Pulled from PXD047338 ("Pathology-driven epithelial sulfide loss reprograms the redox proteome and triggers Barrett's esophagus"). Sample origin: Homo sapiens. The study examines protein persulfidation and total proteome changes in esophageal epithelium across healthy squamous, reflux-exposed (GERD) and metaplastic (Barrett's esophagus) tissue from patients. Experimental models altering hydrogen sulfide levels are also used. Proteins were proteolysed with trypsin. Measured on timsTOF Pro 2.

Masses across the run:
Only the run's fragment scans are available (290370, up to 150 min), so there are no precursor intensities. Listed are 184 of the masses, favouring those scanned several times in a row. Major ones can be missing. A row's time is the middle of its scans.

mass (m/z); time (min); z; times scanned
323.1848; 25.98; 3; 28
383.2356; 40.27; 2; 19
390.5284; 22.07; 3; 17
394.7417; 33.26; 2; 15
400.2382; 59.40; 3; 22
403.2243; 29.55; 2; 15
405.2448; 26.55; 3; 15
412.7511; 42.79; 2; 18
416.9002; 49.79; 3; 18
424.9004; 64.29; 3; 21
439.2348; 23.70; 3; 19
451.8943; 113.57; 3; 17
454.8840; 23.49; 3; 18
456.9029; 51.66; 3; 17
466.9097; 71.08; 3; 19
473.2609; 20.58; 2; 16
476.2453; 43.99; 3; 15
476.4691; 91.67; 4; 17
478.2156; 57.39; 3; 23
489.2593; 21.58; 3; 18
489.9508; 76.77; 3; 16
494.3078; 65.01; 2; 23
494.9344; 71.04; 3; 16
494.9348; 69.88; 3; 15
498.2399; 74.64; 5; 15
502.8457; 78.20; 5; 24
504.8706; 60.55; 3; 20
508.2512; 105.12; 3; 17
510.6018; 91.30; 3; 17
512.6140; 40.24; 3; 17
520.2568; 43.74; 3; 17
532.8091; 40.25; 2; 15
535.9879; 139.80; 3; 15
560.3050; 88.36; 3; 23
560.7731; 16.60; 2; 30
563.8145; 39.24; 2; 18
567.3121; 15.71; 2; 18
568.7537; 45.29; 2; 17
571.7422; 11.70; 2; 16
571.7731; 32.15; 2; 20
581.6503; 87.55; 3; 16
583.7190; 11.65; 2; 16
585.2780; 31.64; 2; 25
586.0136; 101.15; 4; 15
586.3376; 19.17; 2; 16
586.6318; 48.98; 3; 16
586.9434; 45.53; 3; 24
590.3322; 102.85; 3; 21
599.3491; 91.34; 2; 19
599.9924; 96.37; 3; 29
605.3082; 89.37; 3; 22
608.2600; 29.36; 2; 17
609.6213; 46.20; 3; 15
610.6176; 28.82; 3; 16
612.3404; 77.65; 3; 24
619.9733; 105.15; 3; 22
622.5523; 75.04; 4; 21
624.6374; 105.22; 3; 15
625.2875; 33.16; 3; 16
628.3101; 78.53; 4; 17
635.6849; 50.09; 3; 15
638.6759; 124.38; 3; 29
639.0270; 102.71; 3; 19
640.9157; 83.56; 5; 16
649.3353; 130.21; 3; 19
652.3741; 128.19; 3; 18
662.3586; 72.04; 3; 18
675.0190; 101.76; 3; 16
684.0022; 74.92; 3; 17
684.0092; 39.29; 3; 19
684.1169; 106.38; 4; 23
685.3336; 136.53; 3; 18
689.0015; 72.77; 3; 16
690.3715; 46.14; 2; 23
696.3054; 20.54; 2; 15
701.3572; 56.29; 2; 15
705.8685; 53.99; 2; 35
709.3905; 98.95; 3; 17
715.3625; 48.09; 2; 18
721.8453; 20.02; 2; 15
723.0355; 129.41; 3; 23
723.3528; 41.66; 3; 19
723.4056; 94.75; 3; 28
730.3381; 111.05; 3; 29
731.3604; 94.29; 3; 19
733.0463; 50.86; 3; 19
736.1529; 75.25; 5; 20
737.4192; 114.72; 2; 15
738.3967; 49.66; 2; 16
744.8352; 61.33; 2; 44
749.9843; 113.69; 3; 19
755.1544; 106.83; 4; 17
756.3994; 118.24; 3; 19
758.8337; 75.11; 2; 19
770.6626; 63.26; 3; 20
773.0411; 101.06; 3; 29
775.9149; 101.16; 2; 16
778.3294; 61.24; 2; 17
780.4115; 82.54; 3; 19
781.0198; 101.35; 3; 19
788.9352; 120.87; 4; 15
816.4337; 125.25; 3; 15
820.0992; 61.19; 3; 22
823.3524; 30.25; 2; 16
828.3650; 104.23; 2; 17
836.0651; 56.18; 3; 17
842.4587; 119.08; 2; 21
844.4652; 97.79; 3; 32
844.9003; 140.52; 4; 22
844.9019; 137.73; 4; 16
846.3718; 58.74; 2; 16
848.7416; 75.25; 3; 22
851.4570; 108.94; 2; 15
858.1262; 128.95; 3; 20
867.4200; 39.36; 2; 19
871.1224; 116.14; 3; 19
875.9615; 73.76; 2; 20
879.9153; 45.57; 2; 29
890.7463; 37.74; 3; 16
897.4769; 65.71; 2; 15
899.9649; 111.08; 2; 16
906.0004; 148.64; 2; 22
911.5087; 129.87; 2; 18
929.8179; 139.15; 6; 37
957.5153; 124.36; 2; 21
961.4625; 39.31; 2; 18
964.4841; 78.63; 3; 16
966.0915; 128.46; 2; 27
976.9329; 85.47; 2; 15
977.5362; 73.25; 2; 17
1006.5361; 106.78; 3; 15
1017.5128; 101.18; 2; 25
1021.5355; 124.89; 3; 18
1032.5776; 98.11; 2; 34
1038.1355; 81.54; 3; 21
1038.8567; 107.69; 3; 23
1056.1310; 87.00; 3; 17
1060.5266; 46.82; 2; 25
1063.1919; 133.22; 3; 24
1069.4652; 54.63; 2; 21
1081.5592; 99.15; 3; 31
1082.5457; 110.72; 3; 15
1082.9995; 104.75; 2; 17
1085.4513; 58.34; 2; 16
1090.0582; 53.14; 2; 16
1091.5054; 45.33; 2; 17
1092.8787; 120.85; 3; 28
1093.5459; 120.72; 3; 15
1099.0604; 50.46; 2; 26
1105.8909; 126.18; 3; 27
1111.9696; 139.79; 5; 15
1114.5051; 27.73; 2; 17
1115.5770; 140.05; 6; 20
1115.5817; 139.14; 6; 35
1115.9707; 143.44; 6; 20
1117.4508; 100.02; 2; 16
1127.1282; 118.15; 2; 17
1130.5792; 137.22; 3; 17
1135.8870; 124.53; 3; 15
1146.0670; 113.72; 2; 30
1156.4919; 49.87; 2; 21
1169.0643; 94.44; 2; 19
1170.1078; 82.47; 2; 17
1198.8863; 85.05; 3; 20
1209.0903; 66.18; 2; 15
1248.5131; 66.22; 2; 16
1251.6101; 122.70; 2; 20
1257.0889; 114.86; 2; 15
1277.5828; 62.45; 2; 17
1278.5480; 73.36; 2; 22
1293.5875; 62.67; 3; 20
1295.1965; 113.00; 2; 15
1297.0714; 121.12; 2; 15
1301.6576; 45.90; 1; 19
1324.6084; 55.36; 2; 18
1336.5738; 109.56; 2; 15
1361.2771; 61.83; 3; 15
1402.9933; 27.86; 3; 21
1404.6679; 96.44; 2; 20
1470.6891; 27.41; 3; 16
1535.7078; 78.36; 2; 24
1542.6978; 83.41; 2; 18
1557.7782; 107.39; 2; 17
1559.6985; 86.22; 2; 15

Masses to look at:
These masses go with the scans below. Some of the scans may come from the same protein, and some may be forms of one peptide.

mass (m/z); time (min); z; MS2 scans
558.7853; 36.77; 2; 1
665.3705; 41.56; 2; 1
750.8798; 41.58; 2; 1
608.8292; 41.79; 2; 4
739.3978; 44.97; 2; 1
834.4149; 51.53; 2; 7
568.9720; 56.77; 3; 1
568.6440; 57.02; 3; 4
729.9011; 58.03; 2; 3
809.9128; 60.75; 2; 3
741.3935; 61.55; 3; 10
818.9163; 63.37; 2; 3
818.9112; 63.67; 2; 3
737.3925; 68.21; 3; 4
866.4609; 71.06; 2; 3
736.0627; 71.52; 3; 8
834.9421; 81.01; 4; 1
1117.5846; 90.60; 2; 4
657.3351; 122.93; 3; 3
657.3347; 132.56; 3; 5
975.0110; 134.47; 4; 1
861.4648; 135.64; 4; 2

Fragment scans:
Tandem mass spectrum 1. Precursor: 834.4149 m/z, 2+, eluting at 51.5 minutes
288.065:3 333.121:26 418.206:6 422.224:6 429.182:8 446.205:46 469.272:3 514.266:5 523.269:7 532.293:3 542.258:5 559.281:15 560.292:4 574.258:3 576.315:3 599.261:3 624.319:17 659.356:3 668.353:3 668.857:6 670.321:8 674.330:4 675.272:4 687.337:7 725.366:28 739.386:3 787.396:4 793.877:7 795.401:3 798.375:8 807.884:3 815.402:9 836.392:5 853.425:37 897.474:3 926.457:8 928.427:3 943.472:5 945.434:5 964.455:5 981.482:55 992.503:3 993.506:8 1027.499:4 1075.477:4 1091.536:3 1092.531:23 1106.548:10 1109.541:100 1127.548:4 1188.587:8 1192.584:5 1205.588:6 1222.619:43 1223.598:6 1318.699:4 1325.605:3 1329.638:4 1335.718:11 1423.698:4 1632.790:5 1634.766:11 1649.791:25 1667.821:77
Putative IDs:
1. W(diox)NLLQQQTTTTSSK - fairly confident, 90%
From: Keratin, type II cytoskeletal 4 (KRT4, P19013) (or a close relative), a common contaminant
Fragment ions: y10 = 1109.541, prec = 1667.821, y9 = 981.482, b3 = 446.205, y11 = 1222.619, y8 = 853.425, y7 = 725.366, b2 = 333.121, y10-NH3 = 1092.531, y6 = 624.319, b4 = 559.281, y12 = 1335.718, b6 = 815.402, b6-NH3 = 798.375, b5-NH3 = 670.321, b3-NH3 = 429.182, b5 = 687.337, y5 = 523.269, y4 = 422.224, a3 = 418.206, y11-NH3 = 1205.588, b4-NH3 = 542.258, y8-NH3 = 836.392, y9-NH3 = 964.455, b7 = 943.472, b9-H2O = 1127.548, b11-H2O = 1329.638, y12-NH3 = 1318.699, b8-NH3 = 1027.499, y12++ = 668.353, y10-H2O = 1091.536, y12-H2O++ = 659.356

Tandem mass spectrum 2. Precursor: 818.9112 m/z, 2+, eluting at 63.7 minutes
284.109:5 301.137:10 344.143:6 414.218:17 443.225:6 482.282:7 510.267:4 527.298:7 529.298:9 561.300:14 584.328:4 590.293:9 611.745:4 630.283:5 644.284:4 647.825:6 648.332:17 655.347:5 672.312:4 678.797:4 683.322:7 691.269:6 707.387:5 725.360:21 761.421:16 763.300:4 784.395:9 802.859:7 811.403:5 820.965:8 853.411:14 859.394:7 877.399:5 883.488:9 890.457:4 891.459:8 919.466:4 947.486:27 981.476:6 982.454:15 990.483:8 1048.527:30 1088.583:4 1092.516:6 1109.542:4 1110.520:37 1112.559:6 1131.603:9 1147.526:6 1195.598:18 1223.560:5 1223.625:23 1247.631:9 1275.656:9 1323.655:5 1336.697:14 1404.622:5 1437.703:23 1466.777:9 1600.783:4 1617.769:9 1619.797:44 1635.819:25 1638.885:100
Compared with scan 1, this peptide measures about 31.01 Da lighter. The peaks in common include scan 1's y7 and y8. Shifted by that mass: scan 1's b6 to 784.395.
Putative IDs:
1. WNLLQQ(deam)QTTTTSSK - leaning, 80%
2. WNLLQ(deam)QQTTTTSSK - doubtful, 10%
From: Keratin, type II cytoskeletal 4 (KRT4, P19013) (or a close relative), a common contaminant
Fragment ions (top candidate): y10 = 1110.520, y11 = 1223.625, y7 = 725.360, b3 = 414.218, y9 = 982.454, y8 = 853.411, y12 = 1336.697, b6 = 784.395, b4 = 527.298, y10-H2O = 1092.516, b5 = 655.347, b4-NH3 = 510.267

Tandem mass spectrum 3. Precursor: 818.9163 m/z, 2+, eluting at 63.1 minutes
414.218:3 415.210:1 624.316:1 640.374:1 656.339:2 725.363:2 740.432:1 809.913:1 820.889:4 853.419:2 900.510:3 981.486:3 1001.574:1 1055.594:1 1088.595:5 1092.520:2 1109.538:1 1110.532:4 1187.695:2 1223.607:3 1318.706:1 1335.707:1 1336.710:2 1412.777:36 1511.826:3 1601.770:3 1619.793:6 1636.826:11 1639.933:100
Against scan 1, this peptide measures about 31.00 Da lighter. The peaks in common include that scan's y6, y7, y8 and y9. Moved by the same mass: scan 1's b5 to 656.339.
Putative IDs:
1. WNLLQ(deam)QQTTTTSSK - leaning, 65%
2. WN(deam)LLQQQTTTTSSK - doubtful, 10%
3. WNLLQQQTTTTSSK at M+1 - doubtful, 10%
From: Keratin, type II cytoskeletal 4 (KRT4, P19013) (or a close relative), a common contaminant
Fragment ions (top candidate): y10 = 1110.532, y9 = 981.486, y11 = 1223.607, b3 = 414.218, b5 = 656.339, y7 = 725.363, y12 = 1336.710, y10-H2O = 1092.520, y8 = 853.419, prec-H2O++ = 809.913, y12-H2O = 1318.706, y6 = 624.316

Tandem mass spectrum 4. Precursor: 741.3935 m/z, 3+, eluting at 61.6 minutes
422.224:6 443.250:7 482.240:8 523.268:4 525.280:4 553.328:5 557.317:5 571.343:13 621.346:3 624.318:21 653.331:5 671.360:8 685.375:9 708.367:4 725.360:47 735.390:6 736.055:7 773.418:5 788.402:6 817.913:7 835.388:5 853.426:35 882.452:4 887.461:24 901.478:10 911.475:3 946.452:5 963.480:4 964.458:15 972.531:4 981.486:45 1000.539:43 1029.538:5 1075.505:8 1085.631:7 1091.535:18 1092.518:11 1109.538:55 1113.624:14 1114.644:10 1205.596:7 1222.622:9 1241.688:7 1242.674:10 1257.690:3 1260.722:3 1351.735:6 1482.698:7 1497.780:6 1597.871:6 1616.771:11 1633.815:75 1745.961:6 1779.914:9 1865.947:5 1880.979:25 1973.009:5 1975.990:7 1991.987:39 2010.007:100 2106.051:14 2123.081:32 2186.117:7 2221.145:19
Relative to scan 1, the neutral mass is about 554.34 Da heavier. Shared peaks include that scan's y4, y5, y6, y7, y8, y9, y10 and y11. Moved by the same mass: scan 1's b2 to 887.461 (b7 here), b3 to 1000.539 (b8 here), b4 to 1113.624 (b9 here), b5 to 1241.688 (b10 here).
Putative IDs:
1. VLETKW(ox)NLLQQQTTTTSSK - fairly confident, 90%
From: Keratin, type II cytoskeletal 4 (KRT4, P19013) (or a close relative), a common contaminant
Fragment ions: y17 = 2010.007, y14-H2O = 1633.815, y10 = 1109.538, y7 = 725.360, y9 = 981.486, b8 = 1000.539, y17-H2O = 1991.987, y8 = 853.426, y18 = 2123.081, y16 = 1880.979, b7 = 887.461, y6 = 624.318, y10-H2O = 1091.535, y9-NH3 = 964.458, b9 = 1113.624, y18-NH3 = 2106.051, b5 = 571.343, y10-NH3 = 1092.518, y15 = 1779.914, b11++ = 685.375, y11 = 1222.622, y9-H2O++ = 482.240, y11-NH3 = 1205.596, b10 = 1241.688, a9 = 1085.631, b4 = 443.250, y14-NH3++ = 817.913, y4 = 422.224, prec-H2O+++ = 735.390, b11-H2O = 1351.735, b18-H2O++ = 1029.538, b6 = 773.418, b9++ = 557.317, b5-H2O = 553.328, y5 = 523.268, y9-H2O = 963.480, y18+++ = 708.367, b10++ = 621.346

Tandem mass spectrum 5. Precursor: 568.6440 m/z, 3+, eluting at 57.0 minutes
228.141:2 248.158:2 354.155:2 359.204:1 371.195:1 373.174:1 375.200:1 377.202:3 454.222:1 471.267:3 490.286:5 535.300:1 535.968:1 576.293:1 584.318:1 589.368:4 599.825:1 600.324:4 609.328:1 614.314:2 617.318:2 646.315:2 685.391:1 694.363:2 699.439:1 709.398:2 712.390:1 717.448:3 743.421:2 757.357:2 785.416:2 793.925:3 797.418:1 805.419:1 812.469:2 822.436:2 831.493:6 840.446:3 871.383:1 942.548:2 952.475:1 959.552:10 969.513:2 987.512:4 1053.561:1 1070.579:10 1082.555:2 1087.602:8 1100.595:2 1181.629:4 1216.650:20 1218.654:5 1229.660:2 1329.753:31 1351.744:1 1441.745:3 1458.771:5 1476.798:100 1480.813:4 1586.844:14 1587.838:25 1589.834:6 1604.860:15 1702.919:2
Putative IDs:
1. VQFLEQQNKVLETK - confident, 99%
From: Keratin, type II cytoskeletal 4 (KRT4, P19013) (or a close relative), a common contaminant
Fragment ions: y12 = 1476.798, y11 = 1329.753, y13-NH3 = 1587.838, y10 = 1216.650, y13 = 1604.860, y13-H2O = 1586.844, y9-NH3 = 1070.579, y8 = 959.552, y9 = 1087.602, y7 = 831.493, y12-H2O = 1458.771, y4 = 490.286, y10-NH3++ = 600.324, y3 = 377.202, y6 = 717.448, y13-H2O++ = 793.925, b5 = 617.318, y2 = 248.158, b3 = 375.200, y9-H2O++ = 535.300, y10-H2O++ = 599.825, y6-H2O = 699.439

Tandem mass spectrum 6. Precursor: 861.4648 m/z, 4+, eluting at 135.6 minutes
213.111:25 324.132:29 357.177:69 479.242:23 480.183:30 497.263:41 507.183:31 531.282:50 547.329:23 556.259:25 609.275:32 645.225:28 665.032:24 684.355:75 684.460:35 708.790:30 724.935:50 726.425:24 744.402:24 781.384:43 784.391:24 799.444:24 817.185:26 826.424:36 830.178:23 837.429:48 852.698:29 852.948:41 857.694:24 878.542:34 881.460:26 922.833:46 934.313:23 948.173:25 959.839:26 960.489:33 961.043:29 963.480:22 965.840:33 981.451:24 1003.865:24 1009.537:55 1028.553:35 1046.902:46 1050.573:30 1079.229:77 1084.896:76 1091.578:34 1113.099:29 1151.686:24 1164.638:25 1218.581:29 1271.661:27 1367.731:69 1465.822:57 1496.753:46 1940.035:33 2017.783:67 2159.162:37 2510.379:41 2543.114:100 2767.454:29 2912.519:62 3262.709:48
Putative IDs: no peptide assigned

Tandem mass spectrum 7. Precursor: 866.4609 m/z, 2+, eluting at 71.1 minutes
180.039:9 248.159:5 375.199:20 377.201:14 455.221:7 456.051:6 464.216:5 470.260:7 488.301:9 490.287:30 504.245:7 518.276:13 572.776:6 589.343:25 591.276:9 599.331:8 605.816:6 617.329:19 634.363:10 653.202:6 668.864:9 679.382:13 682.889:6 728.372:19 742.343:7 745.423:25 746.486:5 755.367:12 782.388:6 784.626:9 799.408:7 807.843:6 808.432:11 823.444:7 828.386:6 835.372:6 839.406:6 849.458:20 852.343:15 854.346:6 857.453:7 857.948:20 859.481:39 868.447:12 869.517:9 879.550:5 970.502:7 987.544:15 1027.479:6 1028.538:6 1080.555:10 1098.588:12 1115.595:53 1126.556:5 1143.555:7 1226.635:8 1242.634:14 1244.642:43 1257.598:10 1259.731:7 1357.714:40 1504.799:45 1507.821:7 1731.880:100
Compared with scan 5, this peptide measures about 28.00 Da heavier. The peaks in common include scan 5's b3, b5, y2, y3 and y4. Moved by the same mass: that scan's y7 to 859.481, y8 to 987.544, y9 to 1115.595, y10 to 1244.642, y12 to 1504.799.
Putative IDs:
1. VQFLEQQNK(fo)VLETK - fairly confident, 90%
From: Keratin, type II cytoskeletal 4 (KRT4, P19013) (or a close relative), a common contaminant
Fragment ions: y9 = 1115.595, y12 = 1504.799, y10 = 1244.642, y11 = 1357.714, y7 = 859.481, y4 = 490.287, y5 = 589.343, b3 = 375.199, prec-NH3++ = 857.948, b5 = 617.329, b6-NH3 = 728.372, y8 = 987.544, y3 = 377.201, b10 = 1242.634, y11++ = 679.382, y9-NH3 = 1098.588, y13-NH3++ = 808.432, y10-H2O = 1226.635, prec-H2O++ = 857.453, b9 = 1143.555, y8-NH3 = 970.502, y2 = 248.159, b9-NH3 = 1126.556

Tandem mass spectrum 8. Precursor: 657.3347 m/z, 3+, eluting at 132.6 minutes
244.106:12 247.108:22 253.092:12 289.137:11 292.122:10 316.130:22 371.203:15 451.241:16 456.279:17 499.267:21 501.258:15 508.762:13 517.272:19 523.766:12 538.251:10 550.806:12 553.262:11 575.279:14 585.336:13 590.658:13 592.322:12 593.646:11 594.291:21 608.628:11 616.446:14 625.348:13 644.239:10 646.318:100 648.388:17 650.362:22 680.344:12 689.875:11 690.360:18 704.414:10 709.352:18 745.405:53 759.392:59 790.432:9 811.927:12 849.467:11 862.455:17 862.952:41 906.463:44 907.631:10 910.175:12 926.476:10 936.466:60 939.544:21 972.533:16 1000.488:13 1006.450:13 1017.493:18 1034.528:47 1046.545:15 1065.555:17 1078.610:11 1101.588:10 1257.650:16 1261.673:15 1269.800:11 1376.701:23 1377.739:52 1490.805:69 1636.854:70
Putative IDs:
1. (fo)-FASFIDKVQFLEQQNK - leaning, 75%
From: Keratin, type II cytoskeletal 4 (KRT4, P19013) (or a close relative), a common contaminant, if the peptide is right
Fragment ions: y5 = 646.318, y13 = 1636.854, b8 = 936.466, y6 = 759.392, y12++ = 745.405, y8 = 1034.528, y7 = 906.463, y11 = 1376.701, b2 = 247.108, b3-H2O = 316.130, b5 = 594.291, y4 = 517.272, y8-NH3 = 1017.493, y14++ = 862.455, int. IDKV = 456.279, b9-H2O = 1046.545, y10 = 1261.673, y6-H2O++ = 371.203, y8-H2O++ = 508.762, y11-NH3++ = 680.344, b9-H2O++ = 523.766

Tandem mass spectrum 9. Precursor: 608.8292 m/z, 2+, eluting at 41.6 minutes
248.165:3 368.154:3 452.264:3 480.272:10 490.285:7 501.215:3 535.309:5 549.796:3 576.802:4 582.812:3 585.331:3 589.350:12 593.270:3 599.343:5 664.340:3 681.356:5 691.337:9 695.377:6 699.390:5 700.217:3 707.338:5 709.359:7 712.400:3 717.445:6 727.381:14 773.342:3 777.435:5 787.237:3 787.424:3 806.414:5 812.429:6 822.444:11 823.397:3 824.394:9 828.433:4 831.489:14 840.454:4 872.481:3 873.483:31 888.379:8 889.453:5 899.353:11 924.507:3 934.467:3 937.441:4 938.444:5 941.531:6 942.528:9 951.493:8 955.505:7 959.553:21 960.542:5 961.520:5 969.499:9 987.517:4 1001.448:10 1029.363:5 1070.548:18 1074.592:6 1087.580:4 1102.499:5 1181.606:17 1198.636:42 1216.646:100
Against scan 5, this peptide measures about 487.27 Da lighter. Recurring here: scan 5's y2, y4, y6, y7 and y8.
Putative IDs:
1. EQQNKVLETK - confident, 99%
From: Keratin, type II cytoskeletal 4 (KRT4, P19013) (or a close relative), a common contaminant
Fragment ions: prec = 1216.646, y8 = 959.553, b9 = 1070.548, b6 = 727.381, y7 = 831.489, y5 = 589.350, b7-H2O = 822.444, y8++ = 480.272, y8-NH3 = 942.528, b8 = 969.499, b8-H2O = 951.493, y4 = 490.285, b6-H2O = 709.359, y8-H2O = 941.531, y6 = 717.445, y9-H2O++ = 535.309, b7 = 840.454, y2 = 248.165, b3-H2O = 368.154

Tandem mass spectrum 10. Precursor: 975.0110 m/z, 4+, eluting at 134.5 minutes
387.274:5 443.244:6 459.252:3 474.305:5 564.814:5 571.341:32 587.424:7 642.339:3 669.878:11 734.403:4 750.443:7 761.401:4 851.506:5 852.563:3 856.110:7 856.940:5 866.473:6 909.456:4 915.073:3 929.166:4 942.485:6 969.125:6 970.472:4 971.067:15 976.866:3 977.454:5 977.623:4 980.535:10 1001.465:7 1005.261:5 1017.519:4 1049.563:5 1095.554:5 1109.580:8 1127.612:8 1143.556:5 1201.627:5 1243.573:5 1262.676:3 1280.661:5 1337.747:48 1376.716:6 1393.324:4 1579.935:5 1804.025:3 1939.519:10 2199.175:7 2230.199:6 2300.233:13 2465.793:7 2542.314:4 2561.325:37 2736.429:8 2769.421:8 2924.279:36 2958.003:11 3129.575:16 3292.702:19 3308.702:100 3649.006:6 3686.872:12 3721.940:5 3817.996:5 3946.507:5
Putative IDs:
1. VLETKW(ox)NLLQQQTTTTSSKNLEPLFETYLSVLR - doubtful, 30%
From: Keratin, type II cytoskeletal 4 (KRT4, P19013) (or a close relative), a common contaminant, if the peptide is right
Fragment ions: y28-H2O = 3308.702, y11 = 1337.747, b5 = 571.341, b28-H2O = 3292.702, b27-H2O = 3129.575, b20-H2O = 2300.233, y8 = 980.535, y28+++ = 1109.580, y9 = 1127.612, y6 = 750.443, b16-H2O++ = 942.485, b4 = 443.244, b24-H2O++ = 1376.716, y4 = 474.305, y7 = 851.506, y3 = 387.274, b22++ = 1280.661, b22-H2O = 2542.314, y15-H2O = 1804.025

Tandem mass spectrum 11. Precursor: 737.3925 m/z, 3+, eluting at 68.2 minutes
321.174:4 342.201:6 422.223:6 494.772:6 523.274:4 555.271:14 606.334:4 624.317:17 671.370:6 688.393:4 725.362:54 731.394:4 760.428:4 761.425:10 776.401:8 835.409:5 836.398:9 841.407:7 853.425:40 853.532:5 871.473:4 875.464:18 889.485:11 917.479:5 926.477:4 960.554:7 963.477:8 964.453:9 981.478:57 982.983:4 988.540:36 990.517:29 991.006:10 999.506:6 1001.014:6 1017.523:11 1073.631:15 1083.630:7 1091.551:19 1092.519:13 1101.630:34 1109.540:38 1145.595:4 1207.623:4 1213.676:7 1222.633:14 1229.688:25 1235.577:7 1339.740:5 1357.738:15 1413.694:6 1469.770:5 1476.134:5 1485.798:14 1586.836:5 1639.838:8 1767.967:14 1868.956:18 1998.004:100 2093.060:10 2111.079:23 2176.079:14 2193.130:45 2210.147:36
Against scan 4, the neutral mass is about 12.00 Da lighter. Shared peaks include scan 4's y4, y5, y6, y7, y8, y9, y10 and y11. Moved by the same mass: scan 4's b6 to 761.425, b7 to 875.464, b8 to 988.540, b9 to 1101.630, b10 to 1229.688.
Putative IDs:
1. VLETKW(kyn)NLLQQQTTTTSSK - fairly confident, 90%
From: Keratin, type II cytoskeletal 4 (KRT4, P19013) (or a close relative), a common contaminant
Fragment ions: y17 = 1998.004, y9 = 981.478, y7 = 725.362, y8 = 853.425, y10 = 1109.540, prec = 2210.147, b8 = 988.540, b9 = 1101.630, y17-H2O++ = 990.517, b10 = 1229.688, y18 = 2111.079, y16 = 1868.956, b7 = 875.464, y6 = 624.317, a9 = 1073.631, b11 = 1357.738, y10++ = 555.271, b12 = 1485.798, y11 = 1222.633, y10-NH3 = 1092.519, y17-NH3++ = 991.006, b6 = 761.425, y18-H2O = 2093.060, y8-NH3 = 836.398, y9-NH3 = 964.453, y14 = 1639.838, y9-H2O = 963.477, b9-H2O = 1083.630, b3 = 342.201, y17++ = 999.506, b8++ = 494.772, y4 = 422.223, b13 = 1586.836, y8-H2O = 835.409, b11-H2O = 1339.740, y3 = 321.174, y16-NH3++ = 926.477, prec-H2O+++ = 731.394, y5 = 523.274, b10-H2O++ = 606.334

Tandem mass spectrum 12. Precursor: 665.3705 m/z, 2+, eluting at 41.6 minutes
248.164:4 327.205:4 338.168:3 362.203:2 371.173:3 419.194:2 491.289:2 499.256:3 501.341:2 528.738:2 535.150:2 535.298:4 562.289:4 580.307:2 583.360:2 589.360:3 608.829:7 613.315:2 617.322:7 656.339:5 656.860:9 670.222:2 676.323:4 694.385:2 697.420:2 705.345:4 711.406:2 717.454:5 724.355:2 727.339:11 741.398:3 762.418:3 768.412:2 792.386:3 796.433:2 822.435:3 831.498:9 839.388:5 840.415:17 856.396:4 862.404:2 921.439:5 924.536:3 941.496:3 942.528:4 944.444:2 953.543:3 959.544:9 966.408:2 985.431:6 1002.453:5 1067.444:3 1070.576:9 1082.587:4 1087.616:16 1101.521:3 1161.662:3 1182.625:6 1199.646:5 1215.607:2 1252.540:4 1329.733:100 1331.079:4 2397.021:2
Against scan 9, the neutral mass is about 113.08 Da heavier. Recurring here: scan 9's y2, y5, y6, y7 and y8. Shifted by that mass: that scan's b7 to 953.543 (b8 here), b8 to 1082.587 (b9 here).
Putative IDs:
1. LEQQNKVLETK - confident, 99%
From: Keratin, type II cytoskeletal 4 (KRT4, P19013) (or a close relative), a common contaminant
Fragment ions: y9 = 1087.616, y7 = 831.498, y9-NH3 = 1070.576, prec-NH3++ = 656.860, y8 = 959.544, y10++ = 608.829, y6 = 717.454, y10-NH3 = 1199.646, y2 = 248.164, y8-NH3 = 942.528, y9-H2O++ = 535.298, b9 = 1082.587, y5 = 589.360, b8 = 953.543, b6 = 741.398, b4 = 499.256, b7-H2O = 822.435, b6-NH3 = 724.355

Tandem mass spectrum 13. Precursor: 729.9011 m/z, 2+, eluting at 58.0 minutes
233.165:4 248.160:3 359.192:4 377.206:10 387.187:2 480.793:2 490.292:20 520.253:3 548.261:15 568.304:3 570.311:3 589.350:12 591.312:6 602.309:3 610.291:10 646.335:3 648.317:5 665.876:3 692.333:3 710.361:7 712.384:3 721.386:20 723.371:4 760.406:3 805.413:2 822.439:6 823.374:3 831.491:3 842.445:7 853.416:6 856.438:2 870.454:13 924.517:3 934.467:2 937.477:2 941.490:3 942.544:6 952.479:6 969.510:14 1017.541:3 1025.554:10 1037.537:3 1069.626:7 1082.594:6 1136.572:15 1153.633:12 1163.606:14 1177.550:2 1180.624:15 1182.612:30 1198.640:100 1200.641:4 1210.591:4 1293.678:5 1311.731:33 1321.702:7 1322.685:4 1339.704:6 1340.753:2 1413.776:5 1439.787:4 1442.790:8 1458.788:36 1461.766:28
Against scan 12, this peptide measures about 129.06 Da heavier. Recurring here: that scan's y2, y5 and y7. Shifted by that mass: that scan's b6 to 870.454 (b7 here), b8 to 1082.594 (b9 here).
Putative IDs:
1. FLE(-h2o)QQNKVLETK - leaning, 65%
From: Keratin, type II cytoskeletal 4 (KRT4, P19013) (or a close relative), a common contaminant, if the peptide is right
Fragment ions: y10 = 1198.640, prec = 1458.788, y11 = 1311.731, y4 = 490.292, prec-NH3++ = 721.386, y10-H2O = 1180.624, b8 = 969.510, b7 = 870.454, y5 = 589.350, y3 = 377.206, b5-H2O = 610.291, a7 = 842.445, b8-NH3 = 952.479, b9 = 1082.594, y10-NH3++ = 591.312, y8-NH3 = 942.544, b7-NH3 = 853.416, y3-H2O = 359.192, a2 = 233.165, y2 = 248.160, y7 = 831.491

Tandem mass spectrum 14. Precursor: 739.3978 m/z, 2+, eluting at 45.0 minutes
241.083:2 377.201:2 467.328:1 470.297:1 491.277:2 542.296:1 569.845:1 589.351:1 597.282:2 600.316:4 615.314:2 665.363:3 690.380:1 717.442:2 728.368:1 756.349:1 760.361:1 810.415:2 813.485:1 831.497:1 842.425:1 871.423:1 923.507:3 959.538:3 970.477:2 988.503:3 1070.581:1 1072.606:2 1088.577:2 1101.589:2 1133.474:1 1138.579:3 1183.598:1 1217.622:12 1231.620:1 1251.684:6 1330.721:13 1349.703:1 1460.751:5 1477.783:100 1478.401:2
Compared with scan 12, this peptide measures about 148.05 Da heavier. Recurring here: scan 12's y5, y6, y7 and y8. Moved by the same mass: that scan's b8 to 1101.589 (b9 here).
Putative IDs:
1. FLEQ(deam)QNKVLETK - fairly confident, 90%
2. FLEQQ(deam)NKVLETK - doubtful, 5%
From: Keratin, type II cytoskeletal 4 (KRT4, P19013) (or a close relative), a common contaminant
Fragment ions (top candidate): prec = 1477.783, y11 = 1330.721, y10 = 1217.622, y10-H2O++ = 600.316, y8 = 959.538, b8 = 988.503, y9 = 1088.577, y6 = 717.442, b8-H2O = 970.477, y3 = 377.201, b9 = 1101.589, y7 = 831.497, y5 = 589.351, y7-H2O = 813.485, int. KVLE = 470.297, b9-H2O++ = 542.296, b7-H2O = 871.423, y9-H2O = 1070.581

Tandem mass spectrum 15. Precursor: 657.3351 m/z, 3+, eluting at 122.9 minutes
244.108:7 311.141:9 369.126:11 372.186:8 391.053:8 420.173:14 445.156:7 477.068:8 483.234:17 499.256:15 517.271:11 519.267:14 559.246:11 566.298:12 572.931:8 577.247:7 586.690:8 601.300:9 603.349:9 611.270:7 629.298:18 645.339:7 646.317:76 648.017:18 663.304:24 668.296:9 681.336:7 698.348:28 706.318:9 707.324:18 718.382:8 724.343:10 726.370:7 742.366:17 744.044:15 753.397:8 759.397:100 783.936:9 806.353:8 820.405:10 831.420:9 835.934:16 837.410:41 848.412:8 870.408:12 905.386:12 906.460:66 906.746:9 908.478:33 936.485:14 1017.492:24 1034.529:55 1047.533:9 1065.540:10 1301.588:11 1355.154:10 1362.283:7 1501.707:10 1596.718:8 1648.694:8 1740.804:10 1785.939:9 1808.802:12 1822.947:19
Putative IDs:
1. FASFIDK(fo)VQFLEQQNK - fairly confident, 90%
From: Keratin, type II cytoskeletal 4 (KRT4, P19013) (or a close relative), a common contaminant
Fragment ions: y6 = 759.397, y5 = 646.317, y7 = 906.460, y8 = 1034.529, b7 = 837.410, b6-H2O = 663.304, y8-NH3 = 1017.492, y15 = 1822.947, y5-NH3 = 629.298, y6-NH3 = 742.366, b8 = 936.485, b5 = 566.298, y4 = 517.271, b9-NH3 = 1047.533, y3-NH3 = 372.186, b6 = 681.336, y10++ = 645.339

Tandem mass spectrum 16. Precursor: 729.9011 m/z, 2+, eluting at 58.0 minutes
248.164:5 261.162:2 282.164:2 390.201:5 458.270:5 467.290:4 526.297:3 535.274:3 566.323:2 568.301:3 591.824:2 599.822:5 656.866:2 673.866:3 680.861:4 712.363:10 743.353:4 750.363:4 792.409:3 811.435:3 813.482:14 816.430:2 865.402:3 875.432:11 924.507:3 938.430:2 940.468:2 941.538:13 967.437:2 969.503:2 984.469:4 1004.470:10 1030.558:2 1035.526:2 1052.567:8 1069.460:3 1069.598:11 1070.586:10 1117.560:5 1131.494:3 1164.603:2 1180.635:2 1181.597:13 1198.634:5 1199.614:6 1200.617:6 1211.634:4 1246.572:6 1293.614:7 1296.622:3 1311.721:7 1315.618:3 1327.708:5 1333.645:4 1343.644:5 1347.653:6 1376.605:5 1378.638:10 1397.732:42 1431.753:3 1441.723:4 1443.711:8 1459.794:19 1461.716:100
Relative to scan 14, this peptide measures about 18.99 Da lighter. Moved by the same mass: that scan's y9 to 1069.598, y10 to 1198.634, y11 to 1311.721.
Putative IDs:
1. FLEQQNKVLE(-h2o)TK - leaning, 70%
2. FLEQQNKVLET(-h2o)K - doubtful, 10%
From: Keratin, type II cytoskeletal 4 (KRT4, P19013) (or a close relative), a common contaminant, if the peptide is right
Fragment ions (top candidate): y7 = 813.482, y10-NH3 = 1181.597, y8 = 941.538, y9 = 1069.598, y9-NH3 = 1052.567, y11 = 1311.721, y2 = 248.164, y10 = 1198.634, y10++ = 599.822, b3 = 390.201, b10 = 1211.634, y9-H2O++ = 526.297, y8-NH3 = 924.507, y10-H2O = 1180.635, b2 = 261.162, b8-H2O = 969.503

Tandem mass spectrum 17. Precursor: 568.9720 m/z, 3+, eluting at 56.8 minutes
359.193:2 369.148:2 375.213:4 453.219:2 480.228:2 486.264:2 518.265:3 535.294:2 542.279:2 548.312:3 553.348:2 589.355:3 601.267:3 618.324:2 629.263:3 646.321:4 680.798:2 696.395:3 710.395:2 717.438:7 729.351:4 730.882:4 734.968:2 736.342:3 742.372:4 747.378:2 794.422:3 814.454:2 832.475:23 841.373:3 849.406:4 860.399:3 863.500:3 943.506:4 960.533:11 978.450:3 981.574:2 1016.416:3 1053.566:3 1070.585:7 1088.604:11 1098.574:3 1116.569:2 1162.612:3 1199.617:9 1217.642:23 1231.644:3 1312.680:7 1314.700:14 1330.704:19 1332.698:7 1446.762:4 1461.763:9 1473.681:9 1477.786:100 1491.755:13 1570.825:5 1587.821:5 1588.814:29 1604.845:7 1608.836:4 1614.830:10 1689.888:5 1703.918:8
Against scan 5, this peptide measures about 0.98 Da heavier. Recurring here: scan 5's y6. Moved by the same mass: that scan's y7 to 832.475, y8 to 960.533, y9 to 1088.604, y10 to 1217.642, y12 to 1477.786.
Putative IDs:
1. VQFLEQQN(deam)KVLETK - confident, 99%
From: Keratin, type II cytoskeletal 4 (KRT4, P19013) (or a close relative), a common contaminant
Fragment ions: y12 = 1477.786, y13-NH3 = 1588.814, y7 = 832.475, y10 = 1217.642, y11 = 1330.704, y8 = 960.533, y9 = 1088.604, y10-H2O = 1199.617, y6 = 717.438, y9-H2O = 1070.585, y13-H2O = 1587.821, y12-NH3++ = 730.882, y8-NH3 = 943.506, y13-H2O++ = 794.422, b9-H2O = 1098.574, y5 = 589.355, y3-H2O = 359.193, b9 = 1116.569, y7-H2O = 814.454

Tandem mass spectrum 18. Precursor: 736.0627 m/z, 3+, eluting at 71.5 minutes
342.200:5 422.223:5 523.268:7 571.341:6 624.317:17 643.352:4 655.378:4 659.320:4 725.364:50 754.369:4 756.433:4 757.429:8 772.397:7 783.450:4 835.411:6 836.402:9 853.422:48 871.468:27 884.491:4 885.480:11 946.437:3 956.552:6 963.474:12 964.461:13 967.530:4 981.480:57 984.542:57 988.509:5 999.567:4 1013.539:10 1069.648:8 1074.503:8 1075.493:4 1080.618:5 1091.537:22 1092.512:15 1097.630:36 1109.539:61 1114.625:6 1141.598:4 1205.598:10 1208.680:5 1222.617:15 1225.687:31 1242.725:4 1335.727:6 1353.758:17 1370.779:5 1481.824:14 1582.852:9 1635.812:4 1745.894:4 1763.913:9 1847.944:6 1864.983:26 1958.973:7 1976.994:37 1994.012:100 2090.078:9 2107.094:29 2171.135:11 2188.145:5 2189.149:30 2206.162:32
Against scan 11, the neutral mass is about 3.99 Da lighter. The peaks in common include scan 11's y4, y5, y6, y7, y8, y9, y10 and y11. Moved by the same mass: scan 11's b6 to 757.429, b7 to 871.468, b8 to 984.542, b9 to 1097.630, b10 to 1225.687.
Putative IDs:
1. VLETKWNLLQQQTTTTSSK - confident, 99%
From: Keratin, type II cytoskeletal 4 (KRT4, P19013) (or a close relative), a common contaminant
Fragment ions: y17 = 1994.012, y10 = 1109.539, b8 = 984.542, y9 = 981.480, y7 = 725.364, y8 = 853.422, y17-NH3 = 1976.994, b9 = 1097.630, prec = 2206.162, b10 = 1225.687, y18 = 2107.094, b7 = 871.468, y16 = 1864.983, y10-H2O = 1091.537, b11 = 1353.758, y6 = 624.317, y11 = 1222.617, y10-NH3 = 1092.512, b12 = 1481.824, y9-NH3 = 964.461, y9-H2O = 963.474, y11-NH3 = 1205.598, b13 = 1582.852, y8-NH3 = 836.402, y18-NH3 = 2090.078, y15 = 1763.913, b6 = 757.429, y5 = 523.268, y8-H2O = 835.411, y16-NH3 = 1847.944, a8 = 956.552, b5 = 571.341, b9-NH3 = 1080.618, b3 = 342.200, y4 = 422.223, y17-H2O++ = 988.509, y14 = 1635.812, y15-H2O = 1745.894, b8-NH3 = 967.530

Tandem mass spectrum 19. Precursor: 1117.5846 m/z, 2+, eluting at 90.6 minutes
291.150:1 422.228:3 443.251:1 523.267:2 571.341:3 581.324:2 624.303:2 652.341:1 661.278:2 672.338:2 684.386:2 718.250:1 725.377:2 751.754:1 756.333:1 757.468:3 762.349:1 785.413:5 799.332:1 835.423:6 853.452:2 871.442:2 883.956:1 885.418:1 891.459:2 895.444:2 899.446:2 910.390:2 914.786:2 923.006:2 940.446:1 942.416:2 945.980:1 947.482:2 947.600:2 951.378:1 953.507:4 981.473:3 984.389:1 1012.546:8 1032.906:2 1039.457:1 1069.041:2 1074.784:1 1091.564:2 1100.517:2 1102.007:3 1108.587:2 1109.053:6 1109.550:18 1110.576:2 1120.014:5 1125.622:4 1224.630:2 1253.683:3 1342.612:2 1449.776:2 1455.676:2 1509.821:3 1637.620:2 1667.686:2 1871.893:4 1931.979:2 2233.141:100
Compared with scan 18, this peptide measures about 27.99 Da heavier. The peaks in common include that scan's y4, y5, y7, y9 and y10. Moved by the same mass: scan 18's b6 to 785.413, b7 to 899.446, b8 to 1012.546, b9 to 1125.622, b10 to 1253.683.
Putative IDs:
1. VLETK(fo)WNLLQQQTTTTSSK - leaning, 65%
2. (fo)-VLETKWNLLQQQTTTTSSK - doubtful, 15%
From: Keratin, type II cytoskeletal 4 (KRT4, P19013) (or a close relative), a common contaminant, if the peptide is right
Fragment ions (top candidate): y10 = 1109.550, b8 = 1012.546, prec-NH3++ = 1109.053, y8-H2O = 835.423, b6 = 785.413, b9 = 1125.622, b12 = 1509.821, b10 = 1253.683, y4 = 422.228, y9 = 981.473, y7 = 725.377, y5 = 523.267, b7 = 899.446, y13 = 1449.776, prec-H2O++ = 1108.587, b5-H2O = 581.324, b4 = 443.251

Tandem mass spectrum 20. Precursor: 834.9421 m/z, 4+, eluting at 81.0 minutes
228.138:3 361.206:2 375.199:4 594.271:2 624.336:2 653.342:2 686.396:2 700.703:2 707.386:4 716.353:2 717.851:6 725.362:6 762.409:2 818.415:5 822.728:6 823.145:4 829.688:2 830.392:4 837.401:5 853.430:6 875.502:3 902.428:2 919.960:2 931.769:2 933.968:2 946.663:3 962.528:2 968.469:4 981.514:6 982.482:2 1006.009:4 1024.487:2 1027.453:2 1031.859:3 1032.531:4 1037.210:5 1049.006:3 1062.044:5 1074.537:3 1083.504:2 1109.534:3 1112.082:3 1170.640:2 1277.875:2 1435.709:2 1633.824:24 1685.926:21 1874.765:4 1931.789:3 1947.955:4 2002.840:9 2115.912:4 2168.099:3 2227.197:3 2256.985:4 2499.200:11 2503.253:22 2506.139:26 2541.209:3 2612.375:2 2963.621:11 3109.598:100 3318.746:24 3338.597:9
Putative IDs:
1. VQFLEQQNKVLETKW(ox)NLLQQQTTTTSSK - doubtful, 30%
From: Keratin, type II cytoskeletal 4 (KRT4, P19013) (or a close relative), a common contaminant, if the peptide is right
Fragment ions: y26 = 3109.598, y14-H2O = 1633.824, b14 = 1685.926, y7 = 725.362, y8 = 853.430, y18++ = 1062.044, y26+++ = 1037.210, b3 = 375.199, b2 = 228.138, y10 = 1109.534, b21 = 2612.375

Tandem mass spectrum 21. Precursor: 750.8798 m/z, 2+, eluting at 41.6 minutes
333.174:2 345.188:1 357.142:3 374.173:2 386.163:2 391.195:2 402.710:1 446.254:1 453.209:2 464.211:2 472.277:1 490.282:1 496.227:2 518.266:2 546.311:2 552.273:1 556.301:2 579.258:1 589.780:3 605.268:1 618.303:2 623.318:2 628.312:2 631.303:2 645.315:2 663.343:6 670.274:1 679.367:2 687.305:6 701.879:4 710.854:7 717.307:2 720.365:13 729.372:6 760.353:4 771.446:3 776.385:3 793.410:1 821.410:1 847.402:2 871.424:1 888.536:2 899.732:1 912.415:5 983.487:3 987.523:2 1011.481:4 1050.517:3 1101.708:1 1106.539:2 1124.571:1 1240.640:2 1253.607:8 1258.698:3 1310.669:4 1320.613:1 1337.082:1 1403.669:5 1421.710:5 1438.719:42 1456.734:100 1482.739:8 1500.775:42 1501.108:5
Putative IDs:
1. FLEQQNKVLETK with an aluminium ion in place of three protons (+23.958 Da); the site is not settled - tentative, 40%
From: Keratin, type II cytoskeletal 4 (KRT4, P19013) (or a close relative), a common contaminant, if the peptide is right
Fragment ions: b10 = 1253.607, b7 = 912.415, b8 = 1011.481, a8 = 983.487, b9-H2O = 1106.539, a3 = 386.163, b10-H2O++ = 618.303, y4-H2O = 472.277, b5 = 670.274, y4 = 490.282, b9 = 1124.571

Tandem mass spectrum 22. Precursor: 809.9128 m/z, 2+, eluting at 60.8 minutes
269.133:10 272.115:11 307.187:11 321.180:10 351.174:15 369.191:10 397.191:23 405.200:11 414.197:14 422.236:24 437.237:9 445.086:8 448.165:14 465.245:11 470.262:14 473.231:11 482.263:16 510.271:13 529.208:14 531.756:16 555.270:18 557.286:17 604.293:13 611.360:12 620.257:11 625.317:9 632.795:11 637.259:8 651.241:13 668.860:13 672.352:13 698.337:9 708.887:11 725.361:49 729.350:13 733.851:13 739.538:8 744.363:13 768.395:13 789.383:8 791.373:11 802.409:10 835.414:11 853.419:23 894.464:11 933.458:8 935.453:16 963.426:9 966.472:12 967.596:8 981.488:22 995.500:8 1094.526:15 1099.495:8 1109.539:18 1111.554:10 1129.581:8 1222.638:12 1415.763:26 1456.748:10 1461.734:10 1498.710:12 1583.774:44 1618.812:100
Relative to scan 1, the neutral mass is about 49.00 Da lighter. Recurring here: that scan's y7, y8, y9, y10 and y11. Moved by the same mass: scan 1's b3 to 397.191, b4 to 510.271, b7 to 894.464.
Putative IDs:
1. WN(-nh3)LLQQQTTTTSSK - leaning, 70%
From: Keratin, type II cytoskeletal 4 (KRT4, P19013) (or a close relative), a common contaminant, if the peptide is right
Fragment ions: prec = 1618.812, y7 = 725.361, y8 = 853.419, b3 = 397.191, y9 = 981.488, y10 = 1109.539, y10++ = 555.270, b4 = 510.271, y11 = 1222.638, b7 = 894.464, y4-NH3 = 405.200, y8-H2O = 835.414, a3 = 369.191, y3 = 321.180, b8 = 995.500

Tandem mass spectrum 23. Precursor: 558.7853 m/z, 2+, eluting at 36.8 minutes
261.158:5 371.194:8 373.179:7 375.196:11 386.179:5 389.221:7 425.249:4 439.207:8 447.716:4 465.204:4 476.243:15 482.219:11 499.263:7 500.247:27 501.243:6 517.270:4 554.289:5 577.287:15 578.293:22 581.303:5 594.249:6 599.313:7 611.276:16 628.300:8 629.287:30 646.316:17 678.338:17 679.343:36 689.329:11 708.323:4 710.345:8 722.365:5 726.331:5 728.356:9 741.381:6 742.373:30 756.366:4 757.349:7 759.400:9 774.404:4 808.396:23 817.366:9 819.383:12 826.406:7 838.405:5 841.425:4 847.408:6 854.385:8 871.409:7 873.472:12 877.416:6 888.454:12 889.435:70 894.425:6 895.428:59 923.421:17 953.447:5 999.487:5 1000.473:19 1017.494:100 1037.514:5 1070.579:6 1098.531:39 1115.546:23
Putative IDs: no peptide assigned

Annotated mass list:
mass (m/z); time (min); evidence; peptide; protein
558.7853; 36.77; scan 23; not assigned; -
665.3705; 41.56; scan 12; LEQQNKVLETK; KRT4 (or a close relative), a contaminant
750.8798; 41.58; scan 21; FLEQQNKVLETK with an aluminium ion in place of three protons (+23.958 Da); the site is not settled (only a guess); KRT4 (or a close relative), a contaminant, if the peptide is right
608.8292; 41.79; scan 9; EQQNKVLETK; KRT4 (or a close relative), a contaminant
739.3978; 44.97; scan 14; FLEQ(deam)QNKVLETK (site uncertain); KRT4 (or a close relative), a contaminant
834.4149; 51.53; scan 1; W(diox)NLLQQQTTTTSSK; KRT4 (or a close relative), a contaminant
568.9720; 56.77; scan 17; VQFLEQQN(deam)KVLETK; KRT4 (or a close relative), a contaminant
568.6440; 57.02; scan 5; VQFLEQQNKVLETK; KRT4 (or a close relative), a contaminant
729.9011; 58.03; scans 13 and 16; FLEQQNKVLE(-h2o)TK (uncertain); KRT4 (or a close relative), a contaminant, if the peptide is right
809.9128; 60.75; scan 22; WN(-nh3)LLQQQTTTTSSK (uncertain); KRT4 (or a close relative), a contaminant, if the peptide is right
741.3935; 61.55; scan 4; VLETKW(ox)NLLQQQTTTTSSK; KRT4 (or a close relative), a contaminant
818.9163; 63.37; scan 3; WNLLQ(deam)QQTTTTSSK (modification uncertain); KRT4 (or a close relative), a contaminant
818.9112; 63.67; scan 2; WNLLQQ(deam)QTTTTSSK (site uncertain); KRT4 (or a close relative), a contaminant
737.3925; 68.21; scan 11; VLETKW(kyn)NLLQQQTTTTSSK; KRT4 (or a close relative), a contaminant
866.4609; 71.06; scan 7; VQFLEQQNK(fo)VLETK; KRT4 (or a close relative), a contaminant
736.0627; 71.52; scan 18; VLETKWNLLQQQTTTTSSK; KRT4 (or a close relative), a contaminant
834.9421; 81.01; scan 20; VQFLEQQNKVLETKW(ox)NLLQQQTTTTSSK (only a guess); KRT4 (or a close relative), a contaminant, if the peptide is right
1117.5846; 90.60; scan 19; VLETK(fo)WNLLQQQTTTTSSK (uncertain); KRT4 (or a close relative), a contaminant, if the peptide is right
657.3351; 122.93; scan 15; FASFIDK(fo)VQFLEQQNK; KRT4 (or a close relative), a contaminant
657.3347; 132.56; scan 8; (fo)-FASFIDKVQFLEQQNK (uncertain); KRT4 (or a close relative), a contaminant, if the peptide is right
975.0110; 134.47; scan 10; VLETKW(ox)NLLQQQTTTTSSKNLEPLFETYLSVLR (only a guess); KRT4 (or a close relative), a contaminant, if the peptide is right
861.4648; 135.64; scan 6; not assigned; -

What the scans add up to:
- Scans 1, 2, 3, 4, 5, 7, 9, 11, 12, 14, 15, 17 and 18: 7 peptides of Keratin, type II cytoskeletal 4 (KRT4, P19013), a common contaminant. These scans cover residues 148-182 of its 520 residues. 3 of the peptides could also come from a close relative. Scans 8, 10, 13, 16, 19, 20, 21 and 22 may belong here too.